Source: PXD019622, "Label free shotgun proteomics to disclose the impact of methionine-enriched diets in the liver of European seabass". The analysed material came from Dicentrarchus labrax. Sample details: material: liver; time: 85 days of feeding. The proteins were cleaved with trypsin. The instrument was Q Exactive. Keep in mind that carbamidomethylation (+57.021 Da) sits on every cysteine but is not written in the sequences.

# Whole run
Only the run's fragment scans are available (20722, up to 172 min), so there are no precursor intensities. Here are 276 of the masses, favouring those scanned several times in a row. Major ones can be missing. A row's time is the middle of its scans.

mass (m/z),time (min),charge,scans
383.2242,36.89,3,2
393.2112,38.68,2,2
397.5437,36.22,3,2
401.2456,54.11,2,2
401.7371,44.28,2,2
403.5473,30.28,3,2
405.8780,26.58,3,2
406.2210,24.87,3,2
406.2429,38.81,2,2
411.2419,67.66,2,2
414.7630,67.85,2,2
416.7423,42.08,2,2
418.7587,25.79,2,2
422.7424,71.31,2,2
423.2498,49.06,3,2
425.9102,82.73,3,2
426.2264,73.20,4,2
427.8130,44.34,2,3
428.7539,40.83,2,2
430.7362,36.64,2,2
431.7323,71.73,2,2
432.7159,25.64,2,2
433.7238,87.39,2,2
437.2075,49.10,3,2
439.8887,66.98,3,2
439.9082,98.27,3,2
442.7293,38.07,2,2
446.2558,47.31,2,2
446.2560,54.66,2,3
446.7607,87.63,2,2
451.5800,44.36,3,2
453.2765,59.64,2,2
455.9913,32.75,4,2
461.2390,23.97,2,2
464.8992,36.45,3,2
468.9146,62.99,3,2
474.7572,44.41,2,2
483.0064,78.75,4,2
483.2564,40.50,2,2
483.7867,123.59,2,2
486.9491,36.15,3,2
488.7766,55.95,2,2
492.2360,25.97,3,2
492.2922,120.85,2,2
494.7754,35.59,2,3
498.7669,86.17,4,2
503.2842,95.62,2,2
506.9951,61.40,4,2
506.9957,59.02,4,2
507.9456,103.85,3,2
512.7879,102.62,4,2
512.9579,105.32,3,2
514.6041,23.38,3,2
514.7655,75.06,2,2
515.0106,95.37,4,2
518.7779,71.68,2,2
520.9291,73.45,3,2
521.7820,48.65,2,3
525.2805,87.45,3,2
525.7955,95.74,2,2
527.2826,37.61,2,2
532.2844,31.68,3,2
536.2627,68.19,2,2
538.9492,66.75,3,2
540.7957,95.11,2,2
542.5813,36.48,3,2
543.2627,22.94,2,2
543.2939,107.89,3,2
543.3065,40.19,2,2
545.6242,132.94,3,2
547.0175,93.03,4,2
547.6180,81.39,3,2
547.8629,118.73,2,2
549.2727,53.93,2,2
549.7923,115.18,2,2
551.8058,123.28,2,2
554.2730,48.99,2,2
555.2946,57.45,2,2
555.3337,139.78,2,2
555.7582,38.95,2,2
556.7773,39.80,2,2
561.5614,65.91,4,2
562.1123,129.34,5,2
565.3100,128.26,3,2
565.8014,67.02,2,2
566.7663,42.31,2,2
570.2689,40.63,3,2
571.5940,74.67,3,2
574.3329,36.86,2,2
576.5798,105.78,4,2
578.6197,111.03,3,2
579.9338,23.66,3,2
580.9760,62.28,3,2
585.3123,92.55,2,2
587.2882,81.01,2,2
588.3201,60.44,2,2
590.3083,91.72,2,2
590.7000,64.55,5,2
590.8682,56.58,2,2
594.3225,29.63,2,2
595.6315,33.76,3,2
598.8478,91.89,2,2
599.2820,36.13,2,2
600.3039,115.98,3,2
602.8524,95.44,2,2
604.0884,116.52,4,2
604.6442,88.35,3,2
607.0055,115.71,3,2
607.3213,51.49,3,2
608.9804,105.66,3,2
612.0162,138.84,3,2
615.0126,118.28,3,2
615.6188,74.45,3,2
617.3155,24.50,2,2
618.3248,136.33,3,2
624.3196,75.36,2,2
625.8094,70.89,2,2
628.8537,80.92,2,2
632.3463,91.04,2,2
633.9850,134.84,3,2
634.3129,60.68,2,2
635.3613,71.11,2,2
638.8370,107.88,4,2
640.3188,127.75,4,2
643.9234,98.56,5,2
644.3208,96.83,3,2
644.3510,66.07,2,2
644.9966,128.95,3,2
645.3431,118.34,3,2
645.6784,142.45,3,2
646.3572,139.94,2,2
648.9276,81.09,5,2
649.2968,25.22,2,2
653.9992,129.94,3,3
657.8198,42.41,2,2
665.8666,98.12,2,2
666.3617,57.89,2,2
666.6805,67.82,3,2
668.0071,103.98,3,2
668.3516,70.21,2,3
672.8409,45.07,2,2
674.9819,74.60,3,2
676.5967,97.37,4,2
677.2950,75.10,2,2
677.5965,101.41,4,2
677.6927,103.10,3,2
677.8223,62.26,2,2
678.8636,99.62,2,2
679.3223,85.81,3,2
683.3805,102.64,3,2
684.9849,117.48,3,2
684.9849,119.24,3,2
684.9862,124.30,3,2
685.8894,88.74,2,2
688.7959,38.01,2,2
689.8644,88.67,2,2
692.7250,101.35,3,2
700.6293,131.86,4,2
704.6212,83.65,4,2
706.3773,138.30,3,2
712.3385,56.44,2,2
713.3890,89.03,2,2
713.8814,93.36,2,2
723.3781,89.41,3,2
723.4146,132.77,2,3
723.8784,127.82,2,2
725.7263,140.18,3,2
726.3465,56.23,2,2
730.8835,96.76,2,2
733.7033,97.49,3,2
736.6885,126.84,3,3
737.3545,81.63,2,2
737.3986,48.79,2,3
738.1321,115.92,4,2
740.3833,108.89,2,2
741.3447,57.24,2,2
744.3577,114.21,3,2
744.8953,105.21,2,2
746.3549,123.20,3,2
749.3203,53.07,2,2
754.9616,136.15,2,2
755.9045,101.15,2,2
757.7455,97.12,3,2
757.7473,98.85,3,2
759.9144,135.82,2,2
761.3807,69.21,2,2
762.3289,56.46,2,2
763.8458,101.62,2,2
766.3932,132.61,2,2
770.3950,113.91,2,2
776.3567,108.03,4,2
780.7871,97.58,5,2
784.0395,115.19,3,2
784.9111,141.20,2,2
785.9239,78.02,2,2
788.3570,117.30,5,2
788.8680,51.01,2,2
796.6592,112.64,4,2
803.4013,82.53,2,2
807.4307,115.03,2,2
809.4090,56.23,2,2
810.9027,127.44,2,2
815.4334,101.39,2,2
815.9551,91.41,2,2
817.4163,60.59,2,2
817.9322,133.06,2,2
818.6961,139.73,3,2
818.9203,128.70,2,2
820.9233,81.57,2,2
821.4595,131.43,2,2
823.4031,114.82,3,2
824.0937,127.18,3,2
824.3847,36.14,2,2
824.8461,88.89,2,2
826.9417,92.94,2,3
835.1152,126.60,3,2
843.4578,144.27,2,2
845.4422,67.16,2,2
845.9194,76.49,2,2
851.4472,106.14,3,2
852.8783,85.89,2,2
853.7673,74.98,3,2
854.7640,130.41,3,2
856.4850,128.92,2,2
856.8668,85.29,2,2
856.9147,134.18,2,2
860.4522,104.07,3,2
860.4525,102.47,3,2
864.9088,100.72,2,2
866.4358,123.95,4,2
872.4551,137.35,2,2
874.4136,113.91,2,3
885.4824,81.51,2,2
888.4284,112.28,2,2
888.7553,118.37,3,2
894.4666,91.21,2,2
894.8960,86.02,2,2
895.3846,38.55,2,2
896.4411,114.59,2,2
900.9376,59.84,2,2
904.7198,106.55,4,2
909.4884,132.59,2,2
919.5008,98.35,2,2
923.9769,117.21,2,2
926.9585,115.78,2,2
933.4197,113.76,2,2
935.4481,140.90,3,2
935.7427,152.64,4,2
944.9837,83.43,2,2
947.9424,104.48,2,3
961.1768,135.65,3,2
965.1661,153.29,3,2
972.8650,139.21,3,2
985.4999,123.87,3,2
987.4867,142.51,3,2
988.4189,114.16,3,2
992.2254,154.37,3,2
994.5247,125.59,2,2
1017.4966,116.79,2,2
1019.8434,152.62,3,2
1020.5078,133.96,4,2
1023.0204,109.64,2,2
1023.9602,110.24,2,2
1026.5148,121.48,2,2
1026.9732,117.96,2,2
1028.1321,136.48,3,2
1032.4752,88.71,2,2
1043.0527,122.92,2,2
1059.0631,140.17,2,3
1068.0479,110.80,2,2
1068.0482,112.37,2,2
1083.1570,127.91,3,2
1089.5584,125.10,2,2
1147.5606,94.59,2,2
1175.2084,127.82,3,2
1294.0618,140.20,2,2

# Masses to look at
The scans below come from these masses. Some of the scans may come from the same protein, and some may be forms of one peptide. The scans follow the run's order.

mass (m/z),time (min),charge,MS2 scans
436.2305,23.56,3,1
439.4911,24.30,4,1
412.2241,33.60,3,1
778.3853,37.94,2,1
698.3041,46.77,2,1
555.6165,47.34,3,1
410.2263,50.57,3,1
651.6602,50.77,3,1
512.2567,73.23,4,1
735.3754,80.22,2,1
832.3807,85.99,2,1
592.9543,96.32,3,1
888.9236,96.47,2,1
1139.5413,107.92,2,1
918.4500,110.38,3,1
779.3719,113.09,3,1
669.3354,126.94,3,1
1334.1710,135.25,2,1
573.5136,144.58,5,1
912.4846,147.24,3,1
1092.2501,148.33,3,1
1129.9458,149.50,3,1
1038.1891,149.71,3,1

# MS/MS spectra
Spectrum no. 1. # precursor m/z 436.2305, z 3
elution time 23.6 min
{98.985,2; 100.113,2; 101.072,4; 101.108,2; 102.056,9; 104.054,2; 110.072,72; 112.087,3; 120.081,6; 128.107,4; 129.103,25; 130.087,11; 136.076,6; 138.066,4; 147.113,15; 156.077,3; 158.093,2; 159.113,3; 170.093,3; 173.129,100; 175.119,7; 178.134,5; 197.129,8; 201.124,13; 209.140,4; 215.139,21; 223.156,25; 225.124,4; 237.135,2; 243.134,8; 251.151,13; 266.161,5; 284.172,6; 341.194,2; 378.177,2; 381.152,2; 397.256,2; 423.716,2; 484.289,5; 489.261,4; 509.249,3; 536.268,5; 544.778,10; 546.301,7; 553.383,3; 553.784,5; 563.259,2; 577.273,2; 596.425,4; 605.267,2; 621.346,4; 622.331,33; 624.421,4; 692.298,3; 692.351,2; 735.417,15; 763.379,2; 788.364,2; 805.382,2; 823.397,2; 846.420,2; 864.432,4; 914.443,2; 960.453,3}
Marked peaks: 173.129 a2, 110.072 immonium H, 129.103 y1-H2O, 223.156 int. LH-CO, 215.139 int. LE-CO, 147.113 y1, 201.124 b2, 251.151 int. LH, 130.087 y1-NH3, 544.778 y9-H2O++, 102.056 immonium E, 243.134 int. LE, 284.172 y2, 266.161 y2-H2O, 553.784 y9++, 484.289 y4, 621.346 y5, 489.261 y8++, 864.432 y7, 225.124 int. LE-H2O, 805.382 b7-H2O, 823.397 b7, 381.152 int. ENH, 846.420 y7-H2O, 101.108 immonium K, 423.716 y7-H2O++, 397.256 y3
Possible sequences:
#1 SLELENHSLHK, 0.99
Source protein: Eukaryotic translation elongation factor 1 delta b (guanine nucleotide exchange protein) (LOC127349895, A0A8C4H2U4)

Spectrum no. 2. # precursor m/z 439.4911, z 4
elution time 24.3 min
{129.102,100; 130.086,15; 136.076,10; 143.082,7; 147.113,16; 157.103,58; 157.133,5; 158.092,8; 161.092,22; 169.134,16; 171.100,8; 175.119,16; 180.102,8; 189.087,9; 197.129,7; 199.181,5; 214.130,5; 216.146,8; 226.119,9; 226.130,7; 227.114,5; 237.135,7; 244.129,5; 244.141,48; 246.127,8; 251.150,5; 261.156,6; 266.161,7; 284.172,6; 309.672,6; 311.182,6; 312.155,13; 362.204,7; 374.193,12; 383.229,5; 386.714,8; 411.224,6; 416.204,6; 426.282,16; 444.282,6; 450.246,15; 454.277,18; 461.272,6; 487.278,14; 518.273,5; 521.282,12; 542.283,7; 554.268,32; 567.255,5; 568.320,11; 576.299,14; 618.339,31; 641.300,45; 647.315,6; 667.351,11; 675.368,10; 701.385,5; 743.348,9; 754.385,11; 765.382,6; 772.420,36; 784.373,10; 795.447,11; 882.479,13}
Marked peaks: 129.102 y1-H2O, 772.420 y7, 161.092 a2, 147.113 y1, 130.086 y1-NH3, 576.299 y5, 675.368 y6, 189.087 b2, 386.714 y7++, 362.204 y3, 461.272 y4, 261.156 y2, 244.129 y2-NH3
Possible sequences:
#1 TSGGRPADLKPVDVTNK, 0.99
Source protein: Non-muscle caldesmon (cald1a, A0A8C4HGR1)

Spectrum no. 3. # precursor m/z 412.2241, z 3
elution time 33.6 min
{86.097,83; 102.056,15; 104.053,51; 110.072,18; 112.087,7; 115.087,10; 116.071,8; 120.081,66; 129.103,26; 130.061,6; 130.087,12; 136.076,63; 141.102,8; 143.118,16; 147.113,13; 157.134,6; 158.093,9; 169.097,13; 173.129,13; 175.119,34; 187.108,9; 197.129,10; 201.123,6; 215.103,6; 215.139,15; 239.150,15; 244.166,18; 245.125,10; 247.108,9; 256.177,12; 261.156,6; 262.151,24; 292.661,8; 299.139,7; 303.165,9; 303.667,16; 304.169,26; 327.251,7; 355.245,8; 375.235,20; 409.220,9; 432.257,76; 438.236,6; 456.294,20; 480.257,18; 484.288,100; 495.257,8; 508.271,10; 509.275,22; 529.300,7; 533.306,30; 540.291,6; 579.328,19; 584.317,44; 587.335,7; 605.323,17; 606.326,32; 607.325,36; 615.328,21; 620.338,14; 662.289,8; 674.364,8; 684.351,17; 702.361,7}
Marked peaks: 484.288 b4, 86.097 immonium L/I, 432.257 y4, 104.053 immonium M, 175.119 y1, 533.306 y5, 262.151 y2, 615.328 b5, 375.235 y3, 456.294 a4, 684.351 b6-H2O, 102.056 immonium E, 239.150 b2-NH3, 620.338 y6, 173.129 int. LS-CO, 256.177 b2, 245.125 y2-NH3, 158.093 y1-NH3, 674.364 a6, 355.245 b3, 587.335 a5, 702.361 b6, 112.087 immonium R-NH3, 327.251 a3, 201.123 int. LS
Possible sequences:
#1 VRVEMSTGLSR, 0.99
Source protein: Splicing factor, arginine/serine-rich 7 (srsf7a, A0A8C4HK35)

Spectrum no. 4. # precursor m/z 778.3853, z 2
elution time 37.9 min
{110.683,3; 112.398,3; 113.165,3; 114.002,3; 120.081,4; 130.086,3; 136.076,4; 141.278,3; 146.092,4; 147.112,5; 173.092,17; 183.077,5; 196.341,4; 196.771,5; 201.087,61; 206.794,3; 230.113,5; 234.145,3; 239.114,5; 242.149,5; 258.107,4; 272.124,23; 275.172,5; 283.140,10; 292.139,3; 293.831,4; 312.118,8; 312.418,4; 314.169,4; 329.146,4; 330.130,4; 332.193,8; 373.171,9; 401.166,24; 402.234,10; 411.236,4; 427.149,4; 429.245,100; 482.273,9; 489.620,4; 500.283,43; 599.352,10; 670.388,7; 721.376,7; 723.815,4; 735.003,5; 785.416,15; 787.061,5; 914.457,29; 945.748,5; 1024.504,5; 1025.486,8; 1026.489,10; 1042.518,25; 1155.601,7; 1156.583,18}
Marked peaks: 429.245 y4, 201.087 b2, 500.283 y5, 914.457 y9, 1042.518 y10, 401.166 b4, 272.124 b3, 173.092 a2, 785.416 y8, 599.352 y6, 283.140 int. PGQ, 1026.489 y10-NH3 isotope, 373.171 a4, 1025.486 y10-NH3, 332.193 y3, 312.118 int. EAE-H2O, 1155.601 y11, 670.388 y7, 230.113 int. QE-CO, 275.172 y2, 147.112 y1, 1024.504 y10-H2O, 183.077 b2-H2O, 242.149 int. IQ, 314.169 int. AEI, 330.130 int. EAE, 411.236 y4-H2O, 258.107 int. QE, 130.086 y1-NH3
Possible sequences:
#1 AEAEIQEDAVAPGQK, 0.99
Source protein: Adenine phosphoribosyltransferase (aprt, A0A8P4GEQ2)

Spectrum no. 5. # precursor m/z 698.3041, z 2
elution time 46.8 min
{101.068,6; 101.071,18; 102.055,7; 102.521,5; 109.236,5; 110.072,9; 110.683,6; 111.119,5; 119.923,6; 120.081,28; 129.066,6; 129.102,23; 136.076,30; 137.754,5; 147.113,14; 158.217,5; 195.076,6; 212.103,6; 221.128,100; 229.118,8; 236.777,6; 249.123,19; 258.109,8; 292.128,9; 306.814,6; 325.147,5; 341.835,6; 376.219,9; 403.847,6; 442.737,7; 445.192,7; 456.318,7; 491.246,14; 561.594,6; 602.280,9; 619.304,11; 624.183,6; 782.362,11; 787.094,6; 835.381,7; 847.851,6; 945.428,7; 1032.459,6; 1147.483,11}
Marked peaks: 221.128 a2, 136.076 immonium Y, 120.081 immonium F, 129.102 y1-H2O, 249.123 b2, 101.071 immonium Q, 491.246 y4, 147.113 y1, 619.304 y5, 782.362 y6, 1147.483 y9, 602.280 y5-NH3, 292.128 int. YQ, 376.219 y3, 945.428 y7, 1032.459 y8
Possible sequences:
#1 TFDSYYQDQTK, 0.99
Source protein: Alpha-mannosidase (man2a1, A0A8P4K163)

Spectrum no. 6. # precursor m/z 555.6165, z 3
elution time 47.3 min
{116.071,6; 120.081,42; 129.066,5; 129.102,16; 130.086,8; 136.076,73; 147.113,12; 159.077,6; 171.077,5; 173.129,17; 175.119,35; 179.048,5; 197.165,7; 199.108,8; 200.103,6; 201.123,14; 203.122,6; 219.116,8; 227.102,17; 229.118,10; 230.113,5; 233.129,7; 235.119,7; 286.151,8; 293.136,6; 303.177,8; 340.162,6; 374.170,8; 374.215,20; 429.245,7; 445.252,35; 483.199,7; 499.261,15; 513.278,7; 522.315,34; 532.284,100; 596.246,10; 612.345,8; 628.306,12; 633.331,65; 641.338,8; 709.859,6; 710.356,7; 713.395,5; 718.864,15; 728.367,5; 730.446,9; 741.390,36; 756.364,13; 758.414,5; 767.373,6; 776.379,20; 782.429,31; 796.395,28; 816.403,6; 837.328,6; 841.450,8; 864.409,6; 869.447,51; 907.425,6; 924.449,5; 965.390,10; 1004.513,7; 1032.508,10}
Marked peaks: 532.284 y5, 136.076 immonium Y, 633.331 y6, 869.447 b7, 741.390 b6, 445.252 y4, 175.119 y1, 796.395 y7, 374.215 y3, 776.379 y13++, 718.864 y12++, 499.261 b4, 201.123 a2, 229.118 b2, 1032.508 b8, 286.151 y2-NH3, 841.450 a7, 612.345 b5, 303.177 y2, 513.278 int. NRLE, 1004.513 a8, 710.356 y12-NH3++, 709.859 y12-H2O++, 907.425 y8-NH3, 159.077 int. SA, 767.373 y13-H2O++, 200.103 int. AQ, 713.395 a6, 924.449 y8, 230.113 int. SAA
Possible sequences:
#1 IDNRLEQYTSAAQR, 0.99
Source protein: Non-muscle caldesmon (cald1a, A0A8C4HGR1)

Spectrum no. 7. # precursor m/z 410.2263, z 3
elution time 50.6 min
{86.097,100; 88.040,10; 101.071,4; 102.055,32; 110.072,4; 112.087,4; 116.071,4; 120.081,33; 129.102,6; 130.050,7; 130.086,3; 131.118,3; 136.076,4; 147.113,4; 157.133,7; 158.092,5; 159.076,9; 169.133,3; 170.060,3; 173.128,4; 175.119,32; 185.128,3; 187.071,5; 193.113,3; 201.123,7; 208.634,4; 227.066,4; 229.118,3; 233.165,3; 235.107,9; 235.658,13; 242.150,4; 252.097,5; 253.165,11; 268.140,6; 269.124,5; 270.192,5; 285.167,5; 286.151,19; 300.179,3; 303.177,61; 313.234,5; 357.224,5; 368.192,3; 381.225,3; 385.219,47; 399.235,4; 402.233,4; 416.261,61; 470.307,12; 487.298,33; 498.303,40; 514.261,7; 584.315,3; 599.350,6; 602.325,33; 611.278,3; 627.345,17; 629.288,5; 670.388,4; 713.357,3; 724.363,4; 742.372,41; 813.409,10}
Marked peaks: 86.097 immonium L/I, 416.261 y3, 385.219 b3, 742.372 b6, 487.298 y4, 175.119 y1, 102.055 immonium E, 286.151 int. RE, 813.409 b7, 88.040 immonium D, 201.123 a2, 514.261 b4, 268.140 int. RE-H2O, 357.224 a3, 270.192 y2-H2O, 158.092 y1-NH3, 724.363 b6-H2O, 112.087 immonium R-NH3, 208.634 y3++, 242.150 int. QL, 101.071 immonium Q, 399.235 y3-NH3, 368.192 b3-NH3, 229.118 b2, 193.113 b3++
Possible sequences:
#1 IDREEVAQLR, 0.75
#2 IDREEVALQR, 0.20
Source protein: Protocadherin 7a (pcdh7a, A0A8C4IK81), if the peptide is right

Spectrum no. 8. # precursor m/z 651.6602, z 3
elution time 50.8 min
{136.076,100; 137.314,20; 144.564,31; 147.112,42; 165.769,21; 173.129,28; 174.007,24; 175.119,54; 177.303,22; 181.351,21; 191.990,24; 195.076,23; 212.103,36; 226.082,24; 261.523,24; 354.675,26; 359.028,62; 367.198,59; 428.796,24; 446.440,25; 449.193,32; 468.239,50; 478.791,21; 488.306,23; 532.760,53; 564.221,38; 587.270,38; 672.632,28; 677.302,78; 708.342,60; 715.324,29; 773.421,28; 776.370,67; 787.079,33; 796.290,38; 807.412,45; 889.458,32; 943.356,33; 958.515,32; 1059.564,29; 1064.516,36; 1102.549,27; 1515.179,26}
Marked peaks: 677.302 y5, 776.370 y6, 708.342 b6, 175.119 y1, 532.760 b9++, 468.239 b8++, 807.412 b7, 564.221 y4, 1064.516 b9, 449.193 y3, 889.458 y7, 354.675 b6++
Possible sequences:
#1 HRSPTEVQELVLDNCR, 0.99
Source protein: Acidic leucine-rich nuclear phosphoprotein 32 family member (LOC127359619, A0A8C4E3Q3)

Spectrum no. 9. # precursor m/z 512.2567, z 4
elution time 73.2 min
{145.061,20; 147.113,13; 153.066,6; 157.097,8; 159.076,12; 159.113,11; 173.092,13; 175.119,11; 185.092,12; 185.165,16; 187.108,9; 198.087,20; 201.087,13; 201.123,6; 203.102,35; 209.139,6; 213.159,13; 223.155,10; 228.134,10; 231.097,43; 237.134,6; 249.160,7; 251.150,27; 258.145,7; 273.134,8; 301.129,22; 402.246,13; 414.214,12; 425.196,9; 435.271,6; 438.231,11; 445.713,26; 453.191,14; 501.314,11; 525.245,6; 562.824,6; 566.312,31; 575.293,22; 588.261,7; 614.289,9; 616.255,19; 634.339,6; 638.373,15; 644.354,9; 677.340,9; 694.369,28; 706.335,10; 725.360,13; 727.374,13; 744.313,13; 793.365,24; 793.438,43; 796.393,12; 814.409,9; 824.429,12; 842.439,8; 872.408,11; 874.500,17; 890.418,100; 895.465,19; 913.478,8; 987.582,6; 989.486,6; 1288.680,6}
Marked peaks: 890.418 y7, 445.713 y7++, 793.365 y6, 575.293 y4, 145.061 b2, 198.087 b3-H2O, 616.255 int. PSMHY, 453.191 int. PSMH, 147.113 y1, 744.313 int. PSMHYQ, 414.214 int. YLH, 872.408 y7-H2O, 438.231 y3, 706.335 y5, 842.439 y14-H2O++, 258.145 y2-NH3, 989.486 y8, 1288.680 y11
Possible sequences:
#1 GSAEYLHLSVVPSMHYQK, 0.99
Source protein: Carnitine O-palmitoyltransferase 2, mitochondrial (cpt2, A0A8C4GJM7)
Probable second peptide in the scan: IVINDGPEGGQSVYHIHVHVLGGR (5+), giving 175.119 y1, 213.159 b2, 402.246 y4, 501.314 y5, 638.373 y6, 874.500 y8, 987.582 y9

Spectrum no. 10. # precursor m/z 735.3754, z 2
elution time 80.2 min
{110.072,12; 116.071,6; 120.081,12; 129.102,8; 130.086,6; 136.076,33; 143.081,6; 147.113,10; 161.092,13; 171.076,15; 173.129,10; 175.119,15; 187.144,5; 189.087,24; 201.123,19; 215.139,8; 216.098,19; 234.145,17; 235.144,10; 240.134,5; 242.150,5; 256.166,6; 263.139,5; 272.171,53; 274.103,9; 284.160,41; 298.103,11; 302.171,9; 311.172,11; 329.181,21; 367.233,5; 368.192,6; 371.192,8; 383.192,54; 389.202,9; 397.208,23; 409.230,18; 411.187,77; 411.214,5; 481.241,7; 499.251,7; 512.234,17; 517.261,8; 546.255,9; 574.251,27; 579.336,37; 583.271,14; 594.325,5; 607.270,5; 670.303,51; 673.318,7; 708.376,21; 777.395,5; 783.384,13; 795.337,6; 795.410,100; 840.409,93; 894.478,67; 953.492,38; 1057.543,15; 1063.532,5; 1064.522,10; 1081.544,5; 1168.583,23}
Marked peaks: 840.409 y8, 383.192 y7-H2O++, 670.303 y6, 284.160 b3-H2O, 953.492 y9, 136.076 immonium Y, 189.087 b2, 1168.583 y11, 397.208 y3, 329.181 int. LSQ, 201.123 int. LS, 216.098 int. SQ, 512.234 y4, 234.145 y2, 171.076 b2-H2O, 583.271 y5, 161.092 a2, 783.384 y7, 311.172 int. LSQ-H2O, 147.113 y1, 1064.522 y10-NH3, 173.129 int. LS-CO, 274.103 int. SAD, 302.171 b3, 389.202 b4, 371.192 b4-H2O, 517.261 b5, 215.139 int. TL, 129.102 y1-H2O, 499.251 b5-H2O, 130.086 y1-NH3, 1081.544 y10, 242.150 int. QL, 187.144 int. TL-CO, 1063.532 y10-H2O
Possible sequences:
#1 STLSQLGISADYSK, 0.99
Source protein: Prominin 1 b (A0A8C4I9I1)

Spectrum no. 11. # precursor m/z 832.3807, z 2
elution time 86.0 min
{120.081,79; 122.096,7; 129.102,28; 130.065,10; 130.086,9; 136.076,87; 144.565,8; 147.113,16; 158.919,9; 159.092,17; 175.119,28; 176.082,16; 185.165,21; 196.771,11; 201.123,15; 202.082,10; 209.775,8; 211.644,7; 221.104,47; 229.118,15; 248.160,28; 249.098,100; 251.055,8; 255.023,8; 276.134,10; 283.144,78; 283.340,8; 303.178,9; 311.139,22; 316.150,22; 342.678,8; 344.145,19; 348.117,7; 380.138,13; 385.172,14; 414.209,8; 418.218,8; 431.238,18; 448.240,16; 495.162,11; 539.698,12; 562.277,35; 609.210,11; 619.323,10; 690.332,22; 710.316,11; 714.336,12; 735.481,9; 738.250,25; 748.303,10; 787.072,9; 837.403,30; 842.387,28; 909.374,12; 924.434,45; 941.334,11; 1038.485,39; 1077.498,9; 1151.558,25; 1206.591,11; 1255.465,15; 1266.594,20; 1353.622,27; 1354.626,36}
Marked peaks: 136.076 immonium Y, 120.081 immonium F, 283.144 a2, 924.434 y7, 1038.485 y8, 1354.626 y11 isotope, 562.277 y4, 837.403 y6, 175.119 y1, 1353.622 y11, 1151.558 y9, 316.150 int. SDL, 311.139 b2, 690.332 y5, 1266.594 y10, 431.238 y3, 201.123 int. DL-CO, 229.118 int. DL, 276.134 int. FQ, 202.082 int. NS, 303.178 y2, 414.209 y3-NH3
Possible sequences:
#1 FYSDLNSFQMQQR, 0.99
Source protein: Alpha-mannosidase (man2a1, A0A8P4K163)

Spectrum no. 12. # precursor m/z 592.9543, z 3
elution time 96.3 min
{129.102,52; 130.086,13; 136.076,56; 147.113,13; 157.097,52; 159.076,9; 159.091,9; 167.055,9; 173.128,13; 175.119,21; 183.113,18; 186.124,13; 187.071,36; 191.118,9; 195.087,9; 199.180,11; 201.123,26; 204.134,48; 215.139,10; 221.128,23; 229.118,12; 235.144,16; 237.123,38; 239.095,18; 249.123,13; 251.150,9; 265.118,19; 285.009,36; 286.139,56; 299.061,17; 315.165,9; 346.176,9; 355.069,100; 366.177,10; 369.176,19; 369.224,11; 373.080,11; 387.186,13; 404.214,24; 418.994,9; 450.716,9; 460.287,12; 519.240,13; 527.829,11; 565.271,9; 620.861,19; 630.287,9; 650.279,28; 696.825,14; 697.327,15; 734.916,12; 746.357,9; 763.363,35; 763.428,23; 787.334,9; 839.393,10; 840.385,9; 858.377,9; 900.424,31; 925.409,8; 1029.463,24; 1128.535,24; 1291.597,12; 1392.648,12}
Marked peaks: 136.076 immonium Y, 286.139 b3, 129.102 a2, 157.097 b2, 204.134 y2, 237.123 int. TY-CO, 187.071 int. GE, 763.363 y7, 900.424 y8, 650.279 y6, 201.123 int. VT, 1128.535 y10, 404.214 y4, 1029.463 y9, 265.118 int. TY, 183.113 int. VT-H2O, 697.327 y12++ isotope, 696.825 y12++, 173.128 int. VT-CO, 387.186 y4-NH3, 147.113 y1, 130.086 y1-NH3, 519.240 y5, 186.124 y2-H2O, 1291.597 y11, 229.118 int. EV, 1392.648 y12, 366.177 int. VEH, 839.393 y15++, 251.150 int. HL, 159.076 int. GE-CO, 450.716 y8++, 315.165 y3-H2O, 746.357 y13++
Possible sequences:
#1 VGEVTYVEHLMDAEGK, 0.99
Source protein: RRM domain-containing protein (hnrnpm, A0A8C4EA80)

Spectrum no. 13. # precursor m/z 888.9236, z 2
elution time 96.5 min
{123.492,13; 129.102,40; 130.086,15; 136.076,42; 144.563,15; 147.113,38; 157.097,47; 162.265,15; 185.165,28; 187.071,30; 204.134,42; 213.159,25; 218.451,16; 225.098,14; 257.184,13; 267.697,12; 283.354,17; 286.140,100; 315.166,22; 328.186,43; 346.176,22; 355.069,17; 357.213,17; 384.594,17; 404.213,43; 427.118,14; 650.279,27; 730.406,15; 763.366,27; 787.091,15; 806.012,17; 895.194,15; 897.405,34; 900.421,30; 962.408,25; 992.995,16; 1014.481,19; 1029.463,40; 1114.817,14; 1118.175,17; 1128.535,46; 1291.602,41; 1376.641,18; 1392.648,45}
Same neutral mass as scan 12, in a different charge state and at about the same time. Shared peaks include that scan's y4, y6, y7, y8, y9, y10, y11 and y12.
Marked peaks: 286.140 b3, 157.097 b2, 1128.535 y10, 1392.648 y12, 404.213 y4, 204.134 y2, 136.076 immonium Y, 1291.602 y11, 1029.463 y9, 129.102 a2, 147.113 y1, 900.421 y8, 187.071 int. GE, 650.279 y6, 763.366 y7, 315.166 y3-H2O, 1014.481 b9, 130.086 y1-NH3
Possible sequences:
#1 VGEVTYVEHLMDAEGK, 0.99
Source protein: RRM domain-containing protein (hnrnpm, A0A8C4EA80)

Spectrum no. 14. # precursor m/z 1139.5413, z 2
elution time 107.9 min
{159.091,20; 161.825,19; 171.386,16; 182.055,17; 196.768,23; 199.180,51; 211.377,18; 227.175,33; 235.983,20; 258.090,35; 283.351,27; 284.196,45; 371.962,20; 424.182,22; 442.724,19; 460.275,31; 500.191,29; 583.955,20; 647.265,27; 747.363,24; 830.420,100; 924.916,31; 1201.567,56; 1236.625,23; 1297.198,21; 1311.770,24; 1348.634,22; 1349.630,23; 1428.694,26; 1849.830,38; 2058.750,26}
Marked peaks: 830.420 y8, 1201.567 y12, 199.180 a2, 284.196 b3, 227.175 b2, 460.275 y4, 500.191 int. PCNQ, 1349.630 y13 isotope, 1348.634 y13
Possible sequences:
#1 ILGFPCNQFGGQEPGTDAEIK, 0.90
Source protein: phospholipid-hydroperoxide glutathione peroxidase (A0A8C4NUE5)

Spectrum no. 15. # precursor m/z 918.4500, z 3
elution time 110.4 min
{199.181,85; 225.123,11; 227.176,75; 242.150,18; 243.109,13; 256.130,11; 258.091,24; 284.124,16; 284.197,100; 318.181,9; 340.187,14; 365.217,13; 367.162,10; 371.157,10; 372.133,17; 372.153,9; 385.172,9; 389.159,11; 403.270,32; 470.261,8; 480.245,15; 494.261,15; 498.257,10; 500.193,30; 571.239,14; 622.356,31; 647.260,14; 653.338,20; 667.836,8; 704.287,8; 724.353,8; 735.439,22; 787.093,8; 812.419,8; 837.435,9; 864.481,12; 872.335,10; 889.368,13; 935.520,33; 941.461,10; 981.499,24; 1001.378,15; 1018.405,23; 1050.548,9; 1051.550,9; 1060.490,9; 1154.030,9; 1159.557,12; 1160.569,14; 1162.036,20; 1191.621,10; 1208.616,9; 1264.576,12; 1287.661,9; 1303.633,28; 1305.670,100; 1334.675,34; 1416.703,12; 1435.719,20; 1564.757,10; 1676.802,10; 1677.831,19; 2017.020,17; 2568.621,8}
Relative to scan 14, this peptide measures about 475.26 Da heavier. Recurring here: scan 14's b2 and b3. Moved by the same mass: scan 14's y4 to 935.520 (y8 here), y8 to 1305.670 (y12 here), y12 to 1676.802 (y16 here).
Marked peaks: 284.197 b3, 1305.670 y12, 199.181 a2, 227.176 b2, 935.520 y8, 622.356 y5, 500.193 int. PCNQ, 258.091 int. PC, 735.439 y6, 1162.036 y21++, 653.338 y12++, 372.133 int. PCN, 284.124 int. EPG, 494.261 y4, 647.260 int. PCNQF, 571.239 int. PGTDAE, 243.109 int. NQ, 365.217 y3, 1416.703 y13-H2O, 864.481 y7, 256.130 int. PGT, 1676.802 y16, 371.157 int. PGTD, 318.181 int. LGF, 1208.616 y11, 385.172 int. EPGT, 1051.550 y9 isotope, 372.153 int. GGQE, 1050.548 y9, 1060.490 b9-NH3, 1287.661 y12-H2O, 704.287 int. PCNQFG
Possible sequences:
#1 ILGFPCNQFGGQEPGTDAEIKEFAK, 0.99
Source protein: phospholipid-hydroperoxide glutathione peroxidase (A0A8C4NUE5)

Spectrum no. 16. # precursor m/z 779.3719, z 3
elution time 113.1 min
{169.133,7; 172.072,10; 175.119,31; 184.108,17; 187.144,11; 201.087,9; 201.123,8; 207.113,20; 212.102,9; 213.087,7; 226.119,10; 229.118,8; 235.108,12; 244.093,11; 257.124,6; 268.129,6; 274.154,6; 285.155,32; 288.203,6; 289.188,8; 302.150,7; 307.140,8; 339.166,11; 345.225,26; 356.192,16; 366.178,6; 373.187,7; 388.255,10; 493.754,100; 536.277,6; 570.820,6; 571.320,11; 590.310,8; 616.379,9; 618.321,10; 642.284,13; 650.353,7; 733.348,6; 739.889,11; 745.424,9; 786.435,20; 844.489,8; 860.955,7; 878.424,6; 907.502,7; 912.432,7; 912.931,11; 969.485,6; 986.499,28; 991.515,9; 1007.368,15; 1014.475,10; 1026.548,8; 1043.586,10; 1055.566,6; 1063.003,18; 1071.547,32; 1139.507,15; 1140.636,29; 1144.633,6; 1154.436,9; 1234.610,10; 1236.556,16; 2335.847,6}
Marked peaks: 493.754 y9++, 175.119 y1, 986.499 y9, 345.225 y3, 1063.003 y19++, 184.108 a2, 642.284 int. PRDASD, 912.931 y16++ isotope, 1014.475 y18++, 618.321 y6, 212.102 b2, 302.150 int. PGF, 373.187 int. PGFA, 912.432 y16++, 733.348 y7, 366.178 b4
Possible sequences:
#1 NPPGFAFVEFEDPRDASDAVR, 0.90
Source protein: a variant or close relative of Splicing factor, arginine/serine-rich 7 (srsf7a, A0A8C4HK35)

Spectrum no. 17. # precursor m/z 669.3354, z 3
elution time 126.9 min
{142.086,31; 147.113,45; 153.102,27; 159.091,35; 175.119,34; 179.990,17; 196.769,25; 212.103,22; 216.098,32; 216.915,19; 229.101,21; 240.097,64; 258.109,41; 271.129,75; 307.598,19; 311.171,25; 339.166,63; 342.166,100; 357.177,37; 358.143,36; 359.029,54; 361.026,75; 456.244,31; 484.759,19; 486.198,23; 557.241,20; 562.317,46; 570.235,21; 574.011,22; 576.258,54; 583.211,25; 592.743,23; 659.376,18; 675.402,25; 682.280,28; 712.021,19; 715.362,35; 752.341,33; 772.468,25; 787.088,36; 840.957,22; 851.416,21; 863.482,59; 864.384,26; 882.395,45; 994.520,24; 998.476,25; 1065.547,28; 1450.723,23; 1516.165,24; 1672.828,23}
Marked peaks: 240.097 b2-H2O, 339.166 b3-H2O, 863.482 y8, 562.317 y5, 147.113 y1, 258.109 b2, 357.177 b3, 358.143 int. PME, 456.244 b4, 675.402 y6, 994.520 y9, 486.198 int. PMEQ, 557.241 int. PMEQA
Possible sequences:
#1 EQVVPMEQAMSTLSQSIK, 0.99
Source protein: Prominin 1 b (A0A8C4I9I1)

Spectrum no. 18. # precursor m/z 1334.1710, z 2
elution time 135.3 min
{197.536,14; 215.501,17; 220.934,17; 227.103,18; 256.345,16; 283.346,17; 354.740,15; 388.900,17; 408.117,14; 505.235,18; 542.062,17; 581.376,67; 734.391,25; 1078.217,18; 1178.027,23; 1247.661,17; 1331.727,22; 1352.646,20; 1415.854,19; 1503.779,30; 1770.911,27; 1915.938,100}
Marked peaks: 1915.938 y18, 581.376 y5, 1503.779 y14, 734.391 b7-H2O, 227.103 int. EP, 1247.661 y11
Possible sequences:
#1 SGAYLFLPGEEGAQLYSSSEPPLVR, 0.60
Source protein: Alpha-mannosidase (man2a1, A0A8P4K163), if the peptide is right

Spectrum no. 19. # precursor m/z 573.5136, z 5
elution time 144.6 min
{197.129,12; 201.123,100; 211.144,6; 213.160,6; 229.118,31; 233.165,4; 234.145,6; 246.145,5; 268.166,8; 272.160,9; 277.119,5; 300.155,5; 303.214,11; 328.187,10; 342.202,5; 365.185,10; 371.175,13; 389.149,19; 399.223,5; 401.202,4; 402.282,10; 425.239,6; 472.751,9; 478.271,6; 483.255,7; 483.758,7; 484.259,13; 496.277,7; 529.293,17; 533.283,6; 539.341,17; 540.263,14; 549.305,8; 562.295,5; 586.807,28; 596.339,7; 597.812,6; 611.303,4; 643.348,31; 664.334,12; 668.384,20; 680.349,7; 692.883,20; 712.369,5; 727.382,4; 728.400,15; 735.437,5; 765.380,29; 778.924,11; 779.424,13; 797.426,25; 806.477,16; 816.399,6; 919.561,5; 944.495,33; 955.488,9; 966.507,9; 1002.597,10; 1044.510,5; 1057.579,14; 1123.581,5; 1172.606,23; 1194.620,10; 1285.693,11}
Marked peaks: 201.123 a2, 944.495 y7, 643.348 y10++, 229.118 b2, 586.807 y9++, 797.426 y6, 1172.606 y9, 668.384 y5, 692.883 y11++, 389.149 b3, 539.341 y4, 529.293 y8++, 728.400 y12++, 1057.579 y8, 371.175 int. ICP, 484.259 int. ICPI, 779.424 y13++ isotope, 778.924 y13++, 303.214 y2, 1285.693 y10, 1194.620 b11, 328.187 int. VID, 402.282 y3, 955.488 b8, 272.160 int. TAV, 472.751 y7++, 597.812 b11++, 213.160 int. VI, 211.144 int. PI, 1123.581 b10, 342.202 int. IDL, 562.295 b10++, 712.369 b6, 399.223 int. AVID, 277.119 int. FE
Possible sequences:
#1 DICPILKDPAALTAVIDLFEEHVRK, 0.99
Source protein: Adenine phosphoribosyltransferase (aprt, A0A8P4GEQ2)

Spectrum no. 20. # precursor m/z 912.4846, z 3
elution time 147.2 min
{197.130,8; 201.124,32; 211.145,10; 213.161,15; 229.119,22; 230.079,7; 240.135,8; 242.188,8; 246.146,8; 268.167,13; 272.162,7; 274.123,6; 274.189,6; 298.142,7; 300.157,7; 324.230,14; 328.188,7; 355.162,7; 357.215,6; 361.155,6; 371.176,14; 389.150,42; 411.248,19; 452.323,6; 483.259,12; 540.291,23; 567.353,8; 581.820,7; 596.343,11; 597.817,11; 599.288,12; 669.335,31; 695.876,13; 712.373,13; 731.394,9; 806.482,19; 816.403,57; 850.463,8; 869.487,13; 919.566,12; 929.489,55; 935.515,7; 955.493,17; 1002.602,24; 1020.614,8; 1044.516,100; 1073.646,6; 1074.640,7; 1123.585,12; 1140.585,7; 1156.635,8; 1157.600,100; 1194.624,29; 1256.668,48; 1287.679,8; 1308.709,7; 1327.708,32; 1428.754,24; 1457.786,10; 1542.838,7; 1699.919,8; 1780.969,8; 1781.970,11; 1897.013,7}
Compared with scan 19, this peptide measures about 128.10 Da lighter. Shared peaks include that scan's b2, b3, b6, b8, b10, b11 and b11++. Moved by the same mass: scan 19's y3 to 274.189 (y2 here), y4 to 411.248 (y3 here), y5 to 540.291 (y4 here), y6 to 669.335 (y5 here), y7 to 816.403 (y6 here).
Marked peaks: 1044.516 y8, 1157.600 y9, 816.403 y6, 929.489 y7, 1256.668 y10, 389.150 b3, 201.124 a2, 1327.708 y11, 669.335 y5, 1194.624 b11, 1428.754 y12, 540.291 y4, 229.119 b2, 411.248 y3, 955.493 b8, 213.161 int. VI, 324.230 int. PIL, 371.176 int. ICP, 695.876 b13-H2O++, 712.373 b6, 599.288 b5, 1123.585 b10, 597.817 b11++, 1781.970 y16 isotope, 211.145 int. PI, 731.394 b14-H2O++, 240.135 int. PAA, 567.353 int. PILKD, 242.188 int. LK, 1780.969 y16, 355.162 int. DPAA, 328.188 int. VID, 272.162 int. TAV, 274.189 y2, 452.323 int. PILK, 357.215 int. LKD, 361.155 a3, 274.123 int. IC
Possible sequences:
#1 DICPILKDPAALTAVIDLFEEHVR, 0.99
Source protein: Adenine phosphoribosyltransferase (aprt, A0A8P4GEQ2)

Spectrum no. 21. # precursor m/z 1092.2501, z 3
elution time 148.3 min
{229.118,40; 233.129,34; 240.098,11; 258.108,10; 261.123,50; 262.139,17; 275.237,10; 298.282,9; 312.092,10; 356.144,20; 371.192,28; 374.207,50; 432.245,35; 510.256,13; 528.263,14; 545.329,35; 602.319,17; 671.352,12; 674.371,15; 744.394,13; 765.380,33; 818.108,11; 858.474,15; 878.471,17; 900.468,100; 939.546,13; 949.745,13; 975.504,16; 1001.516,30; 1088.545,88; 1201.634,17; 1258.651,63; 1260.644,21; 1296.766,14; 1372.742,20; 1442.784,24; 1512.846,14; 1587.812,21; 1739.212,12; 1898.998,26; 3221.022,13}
Marked peaks: 900.468 y8, 1088.545 y10, 1258.651 y12, 374.207 int. IYP, 261.123 int. YP, 229.118 b2, 432.245 y4, 545.329 y5, 233.129 int. YP-CO, 765.380 b6, 1001.516 y9, 371.192 int. IQE, 1898.998 y18, 1587.812 y15, 356.144 int. PEE, 1201.634 y11, 878.471 b7, 262.139 y2, 674.371 y6, 528.263 int. PTLSE, 744.394 int. PYLIQE, 240.098 int. QE-H2O, 258.108 int. QE
Possible sequences:
#1 DIYPYLIQELKPTLSELGISTPEELGIDK, 0.98
Source protein: Cytochrome c oxidase subunit 5A, mitochondrial (LOC127352107, A0A8C4NX19)

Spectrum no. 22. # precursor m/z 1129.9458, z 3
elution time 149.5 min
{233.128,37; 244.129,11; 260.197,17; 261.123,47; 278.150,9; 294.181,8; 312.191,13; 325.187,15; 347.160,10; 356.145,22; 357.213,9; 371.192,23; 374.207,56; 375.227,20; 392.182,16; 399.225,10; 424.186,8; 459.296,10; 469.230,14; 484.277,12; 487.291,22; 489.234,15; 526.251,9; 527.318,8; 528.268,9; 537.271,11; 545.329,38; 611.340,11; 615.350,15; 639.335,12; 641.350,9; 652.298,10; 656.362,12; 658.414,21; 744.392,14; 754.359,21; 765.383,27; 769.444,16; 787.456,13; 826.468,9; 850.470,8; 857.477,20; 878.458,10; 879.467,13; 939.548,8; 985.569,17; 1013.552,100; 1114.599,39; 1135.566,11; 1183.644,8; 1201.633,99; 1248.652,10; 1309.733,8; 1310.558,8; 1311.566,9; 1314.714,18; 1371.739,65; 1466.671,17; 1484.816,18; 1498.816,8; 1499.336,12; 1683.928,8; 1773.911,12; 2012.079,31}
Compared with scan 21, the neutral mass is about 113.09 Da heavier. Recurring here: scan 21's b6 and b7. Moved by the same mass: that scan's y2 to 375.227 (y3 here), y4 to 545.329 (y5 here), y5 to 658.414 (y6 here), y6 to 787.456 (y7 here), y8 to 1013.552 (y9 here).
Marked peaks: 1013.552 y9, 1201.633 y11, 1371.739 y13, 374.207 int. IYP, 261.123 int. YP, 1114.599 y10, 545.329 y5, 233.128 int. YP-CO, 2012.079 y19, 765.383 b6, 371.192 int. IQE, 356.145 int. PEE, 487.291 int. PYLI, 658.414 y6, 375.227 y3, 1484.816 y14, 1314.714 y12, 260.197 y2, 769.444 y7-H2O, 392.182 b3, 489.234 b4, 615.350 int. PYLIQ, 744.392 int. PYLIQE, 469.230 int. PEEL, 787.456 y7, 312.191 int. PTL, 879.467 b15-NH3++, 484.277 int. LIQE, 639.335 int. PEELGI, 1135.566 b9, 244.129 int. DK, 537.271 int. IYPY, 652.298 b5, 878.458 b7, 399.225 int. PTLS, 1248.652 b10, 528.268 int. PTLSE, 641.350 int. PTLSEL, 357.213 y3-H2O, 526.251 int. PEELG, 527.318 y5-H2O, 424.186 int. YPY, 294.181 int. PTL-H2O, 850.470 a7, 1498.816 y27++
Possible sequences:
#1 DIYPYLIQELKPTLSELGISTPEELGIDKL, 0.99
Source protein: Cytochrome c oxidase subunit 5A, mitochondrial (LOC127352107, A0A8C4NX19)

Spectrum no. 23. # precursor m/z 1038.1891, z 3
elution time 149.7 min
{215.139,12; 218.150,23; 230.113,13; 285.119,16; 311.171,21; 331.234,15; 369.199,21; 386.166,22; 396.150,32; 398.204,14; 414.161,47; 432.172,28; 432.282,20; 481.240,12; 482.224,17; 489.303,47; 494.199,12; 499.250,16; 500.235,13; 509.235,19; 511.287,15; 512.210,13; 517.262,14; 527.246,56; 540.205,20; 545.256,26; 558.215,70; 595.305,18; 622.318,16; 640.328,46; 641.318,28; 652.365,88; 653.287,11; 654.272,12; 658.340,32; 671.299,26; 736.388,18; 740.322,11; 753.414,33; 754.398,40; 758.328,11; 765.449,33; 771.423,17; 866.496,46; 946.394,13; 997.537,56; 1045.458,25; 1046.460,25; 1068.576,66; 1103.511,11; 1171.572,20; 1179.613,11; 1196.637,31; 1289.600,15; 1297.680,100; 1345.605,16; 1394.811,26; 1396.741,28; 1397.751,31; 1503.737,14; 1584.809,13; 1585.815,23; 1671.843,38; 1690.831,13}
Marked peaks: 1297.680 y12, 652.365 y6, 558.215 int. PSNSGD, 1068.576 y10, 527.246 b5-H2O, 997.537 y9, 489.303 y5, 414.161 b4-H2O, 640.328 b6-H2O, 866.496 y8, 754.398 b7-NH3, 1671.843 y16, 765.449 y7, 753.414 b7-H2O, 658.340 b6, 1196.637 y11, 1397.751 y13 isotope, 1396.741 y13, 432.172 b4, 641.318 b6-NH3, 545.256 b5, 1585.815 y15 isotope, 218.150 y2, 386.166 int. PSNS, 1171.572 y23++, 432.282 y4, 771.423 b7, 331.234 y3, 517.262 a5, 230.113 int. TQ, 1584.809 y15, 215.139 int. TI, 1179.613 y11-NH3
Possible sequences:
#1 ESNTILLPSNSGDISGMVTQAMTIYGTLAK, 0.99
Source protein: Stomatin-like protein 2, mitochondrial (A0A8C4HAL1)

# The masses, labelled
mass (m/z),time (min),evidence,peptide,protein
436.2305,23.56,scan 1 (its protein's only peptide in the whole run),SLELENHSLHK,Eukaryotic translation elongation factor 1 delta b (guanine nucleotide exchange protein) (A0A8C4H2U4) (rests on one peptide)
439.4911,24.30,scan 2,TSGGRPADLKPVDVTNK,cald1a
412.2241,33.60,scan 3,VRVEMSTGLSR,srsf7a
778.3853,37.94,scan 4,AEAEIQEDAVAPGQK,aprt
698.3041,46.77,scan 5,TFDSYYQDQTK,man2a1
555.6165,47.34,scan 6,IDNRLEQYTSAAQR,cald1a
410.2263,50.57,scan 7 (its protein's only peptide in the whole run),IDREEVAQLR (uncertain),"pcdh7a, if the peptide is right (rests on one peptide)"
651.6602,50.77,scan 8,HRSPTEVQELVLDNCR,Acidic leucine-rich nuclear phosphoprotein 32 family member (A0A8C4E3Q3)
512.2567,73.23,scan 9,GSAEYLHLSVVPSMHYQK,cpt2
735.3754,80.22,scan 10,STLSQLGISADYSK,Prominin 1 b (A0A8C4I9I1)
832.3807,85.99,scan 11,FYSDLNSFQMQQR,man2a1
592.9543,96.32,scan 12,VGEVTYVEHLMDAEGK,hnrnpm
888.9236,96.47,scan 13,VGEVTYVEHLMDAEGK,hnrnpm
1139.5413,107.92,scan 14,ILGFPCNQFGGQEPGTDAEIK,phospholipid-hydroperoxide glutathione peroxidase (A0A8C4NUE5)
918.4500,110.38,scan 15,ILGFPCNQFGGQEPGTDAEIKEFAK,phospholipid-hydroperoxide glutathione peroxidase (A0A8C4NUE5)
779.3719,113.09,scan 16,NPPGFAFVEFEDPRDASDAVR,a variant or close relative of srsf7a
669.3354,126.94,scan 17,EQVVPMEQAMSTLSQSIK,Prominin 1 b (A0A8C4I9I1)
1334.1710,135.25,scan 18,SGAYLFLPGEEGAQLYSSSEPPLVR (uncertain),"man2a1, if the peptide is right"
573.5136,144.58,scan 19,DICPILKDPAALTAVIDLFEEHVRK,aprt
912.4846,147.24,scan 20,DICPILKDPAALTAVIDLFEEHVR,aprt
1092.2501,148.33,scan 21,DIYPYLIQELKPTLSELGISTPEELGIDK,"Cytochrome c oxidase subunit 5A, mitochondrial (A0A8C4NX19)"
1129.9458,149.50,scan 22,DIYPYLIQELKPTLSELGISTPEELGIDKL,"Cytochrome c oxidase subunit 5A, mitochondrial (A0A8C4NX19)"
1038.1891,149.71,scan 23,ESNTILLPSNSGDISGMVTQAMTIYGTLAK,"Stomatin-like protein 2, mitochondrial (A0A8C4HAL1)"

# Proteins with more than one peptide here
- Scans 2 and 6: 2 peptides of Non-muscle caldesmon (cald1a, A0A8C4HGR1). These scans cover residues 495-508 and 580-596 of its 625 residues.
- Scans 3 and 16: 2 peptides of Splicing factor, arginine/serine-rich 7 (srsf7a, A0A8C4HK35) or of its close relatives.
- Scans 4, 19 and 20: 3 peptides of Adenine phosphoribosyltransferase (aprt, A0A8P4GEQ2). These scans cover residues 31-55 and 110-124 of its 181 residues.
- Scans 5 and 11: 2 peptides of Alpha-mannosidase (man2a1, A0A8P4K163). These scans cover residues 174-184 and 891-903 of its 1149 residues. Scan 18 may belong here too.
- Scans 10 and 17: 2 peptides of Prominin 1 b (A0A8C4I9I1). These scans cover residues 340-353 and 703-720 of its 870 residues.
- Scans 14 and 15: 2 peptides of phospholipid-hydroperoxide glutathione peroxidase (A0A8C4NUE5). These scans cover residues 58-82 of its 158 residues.
- Scans 21 and 22: 2 peptides of Cytochrome c oxidase subunit 5A, mitochondrial (LOC127352107, A0A8C4NX19). These scans cover residues 124-153 of its 153 residues.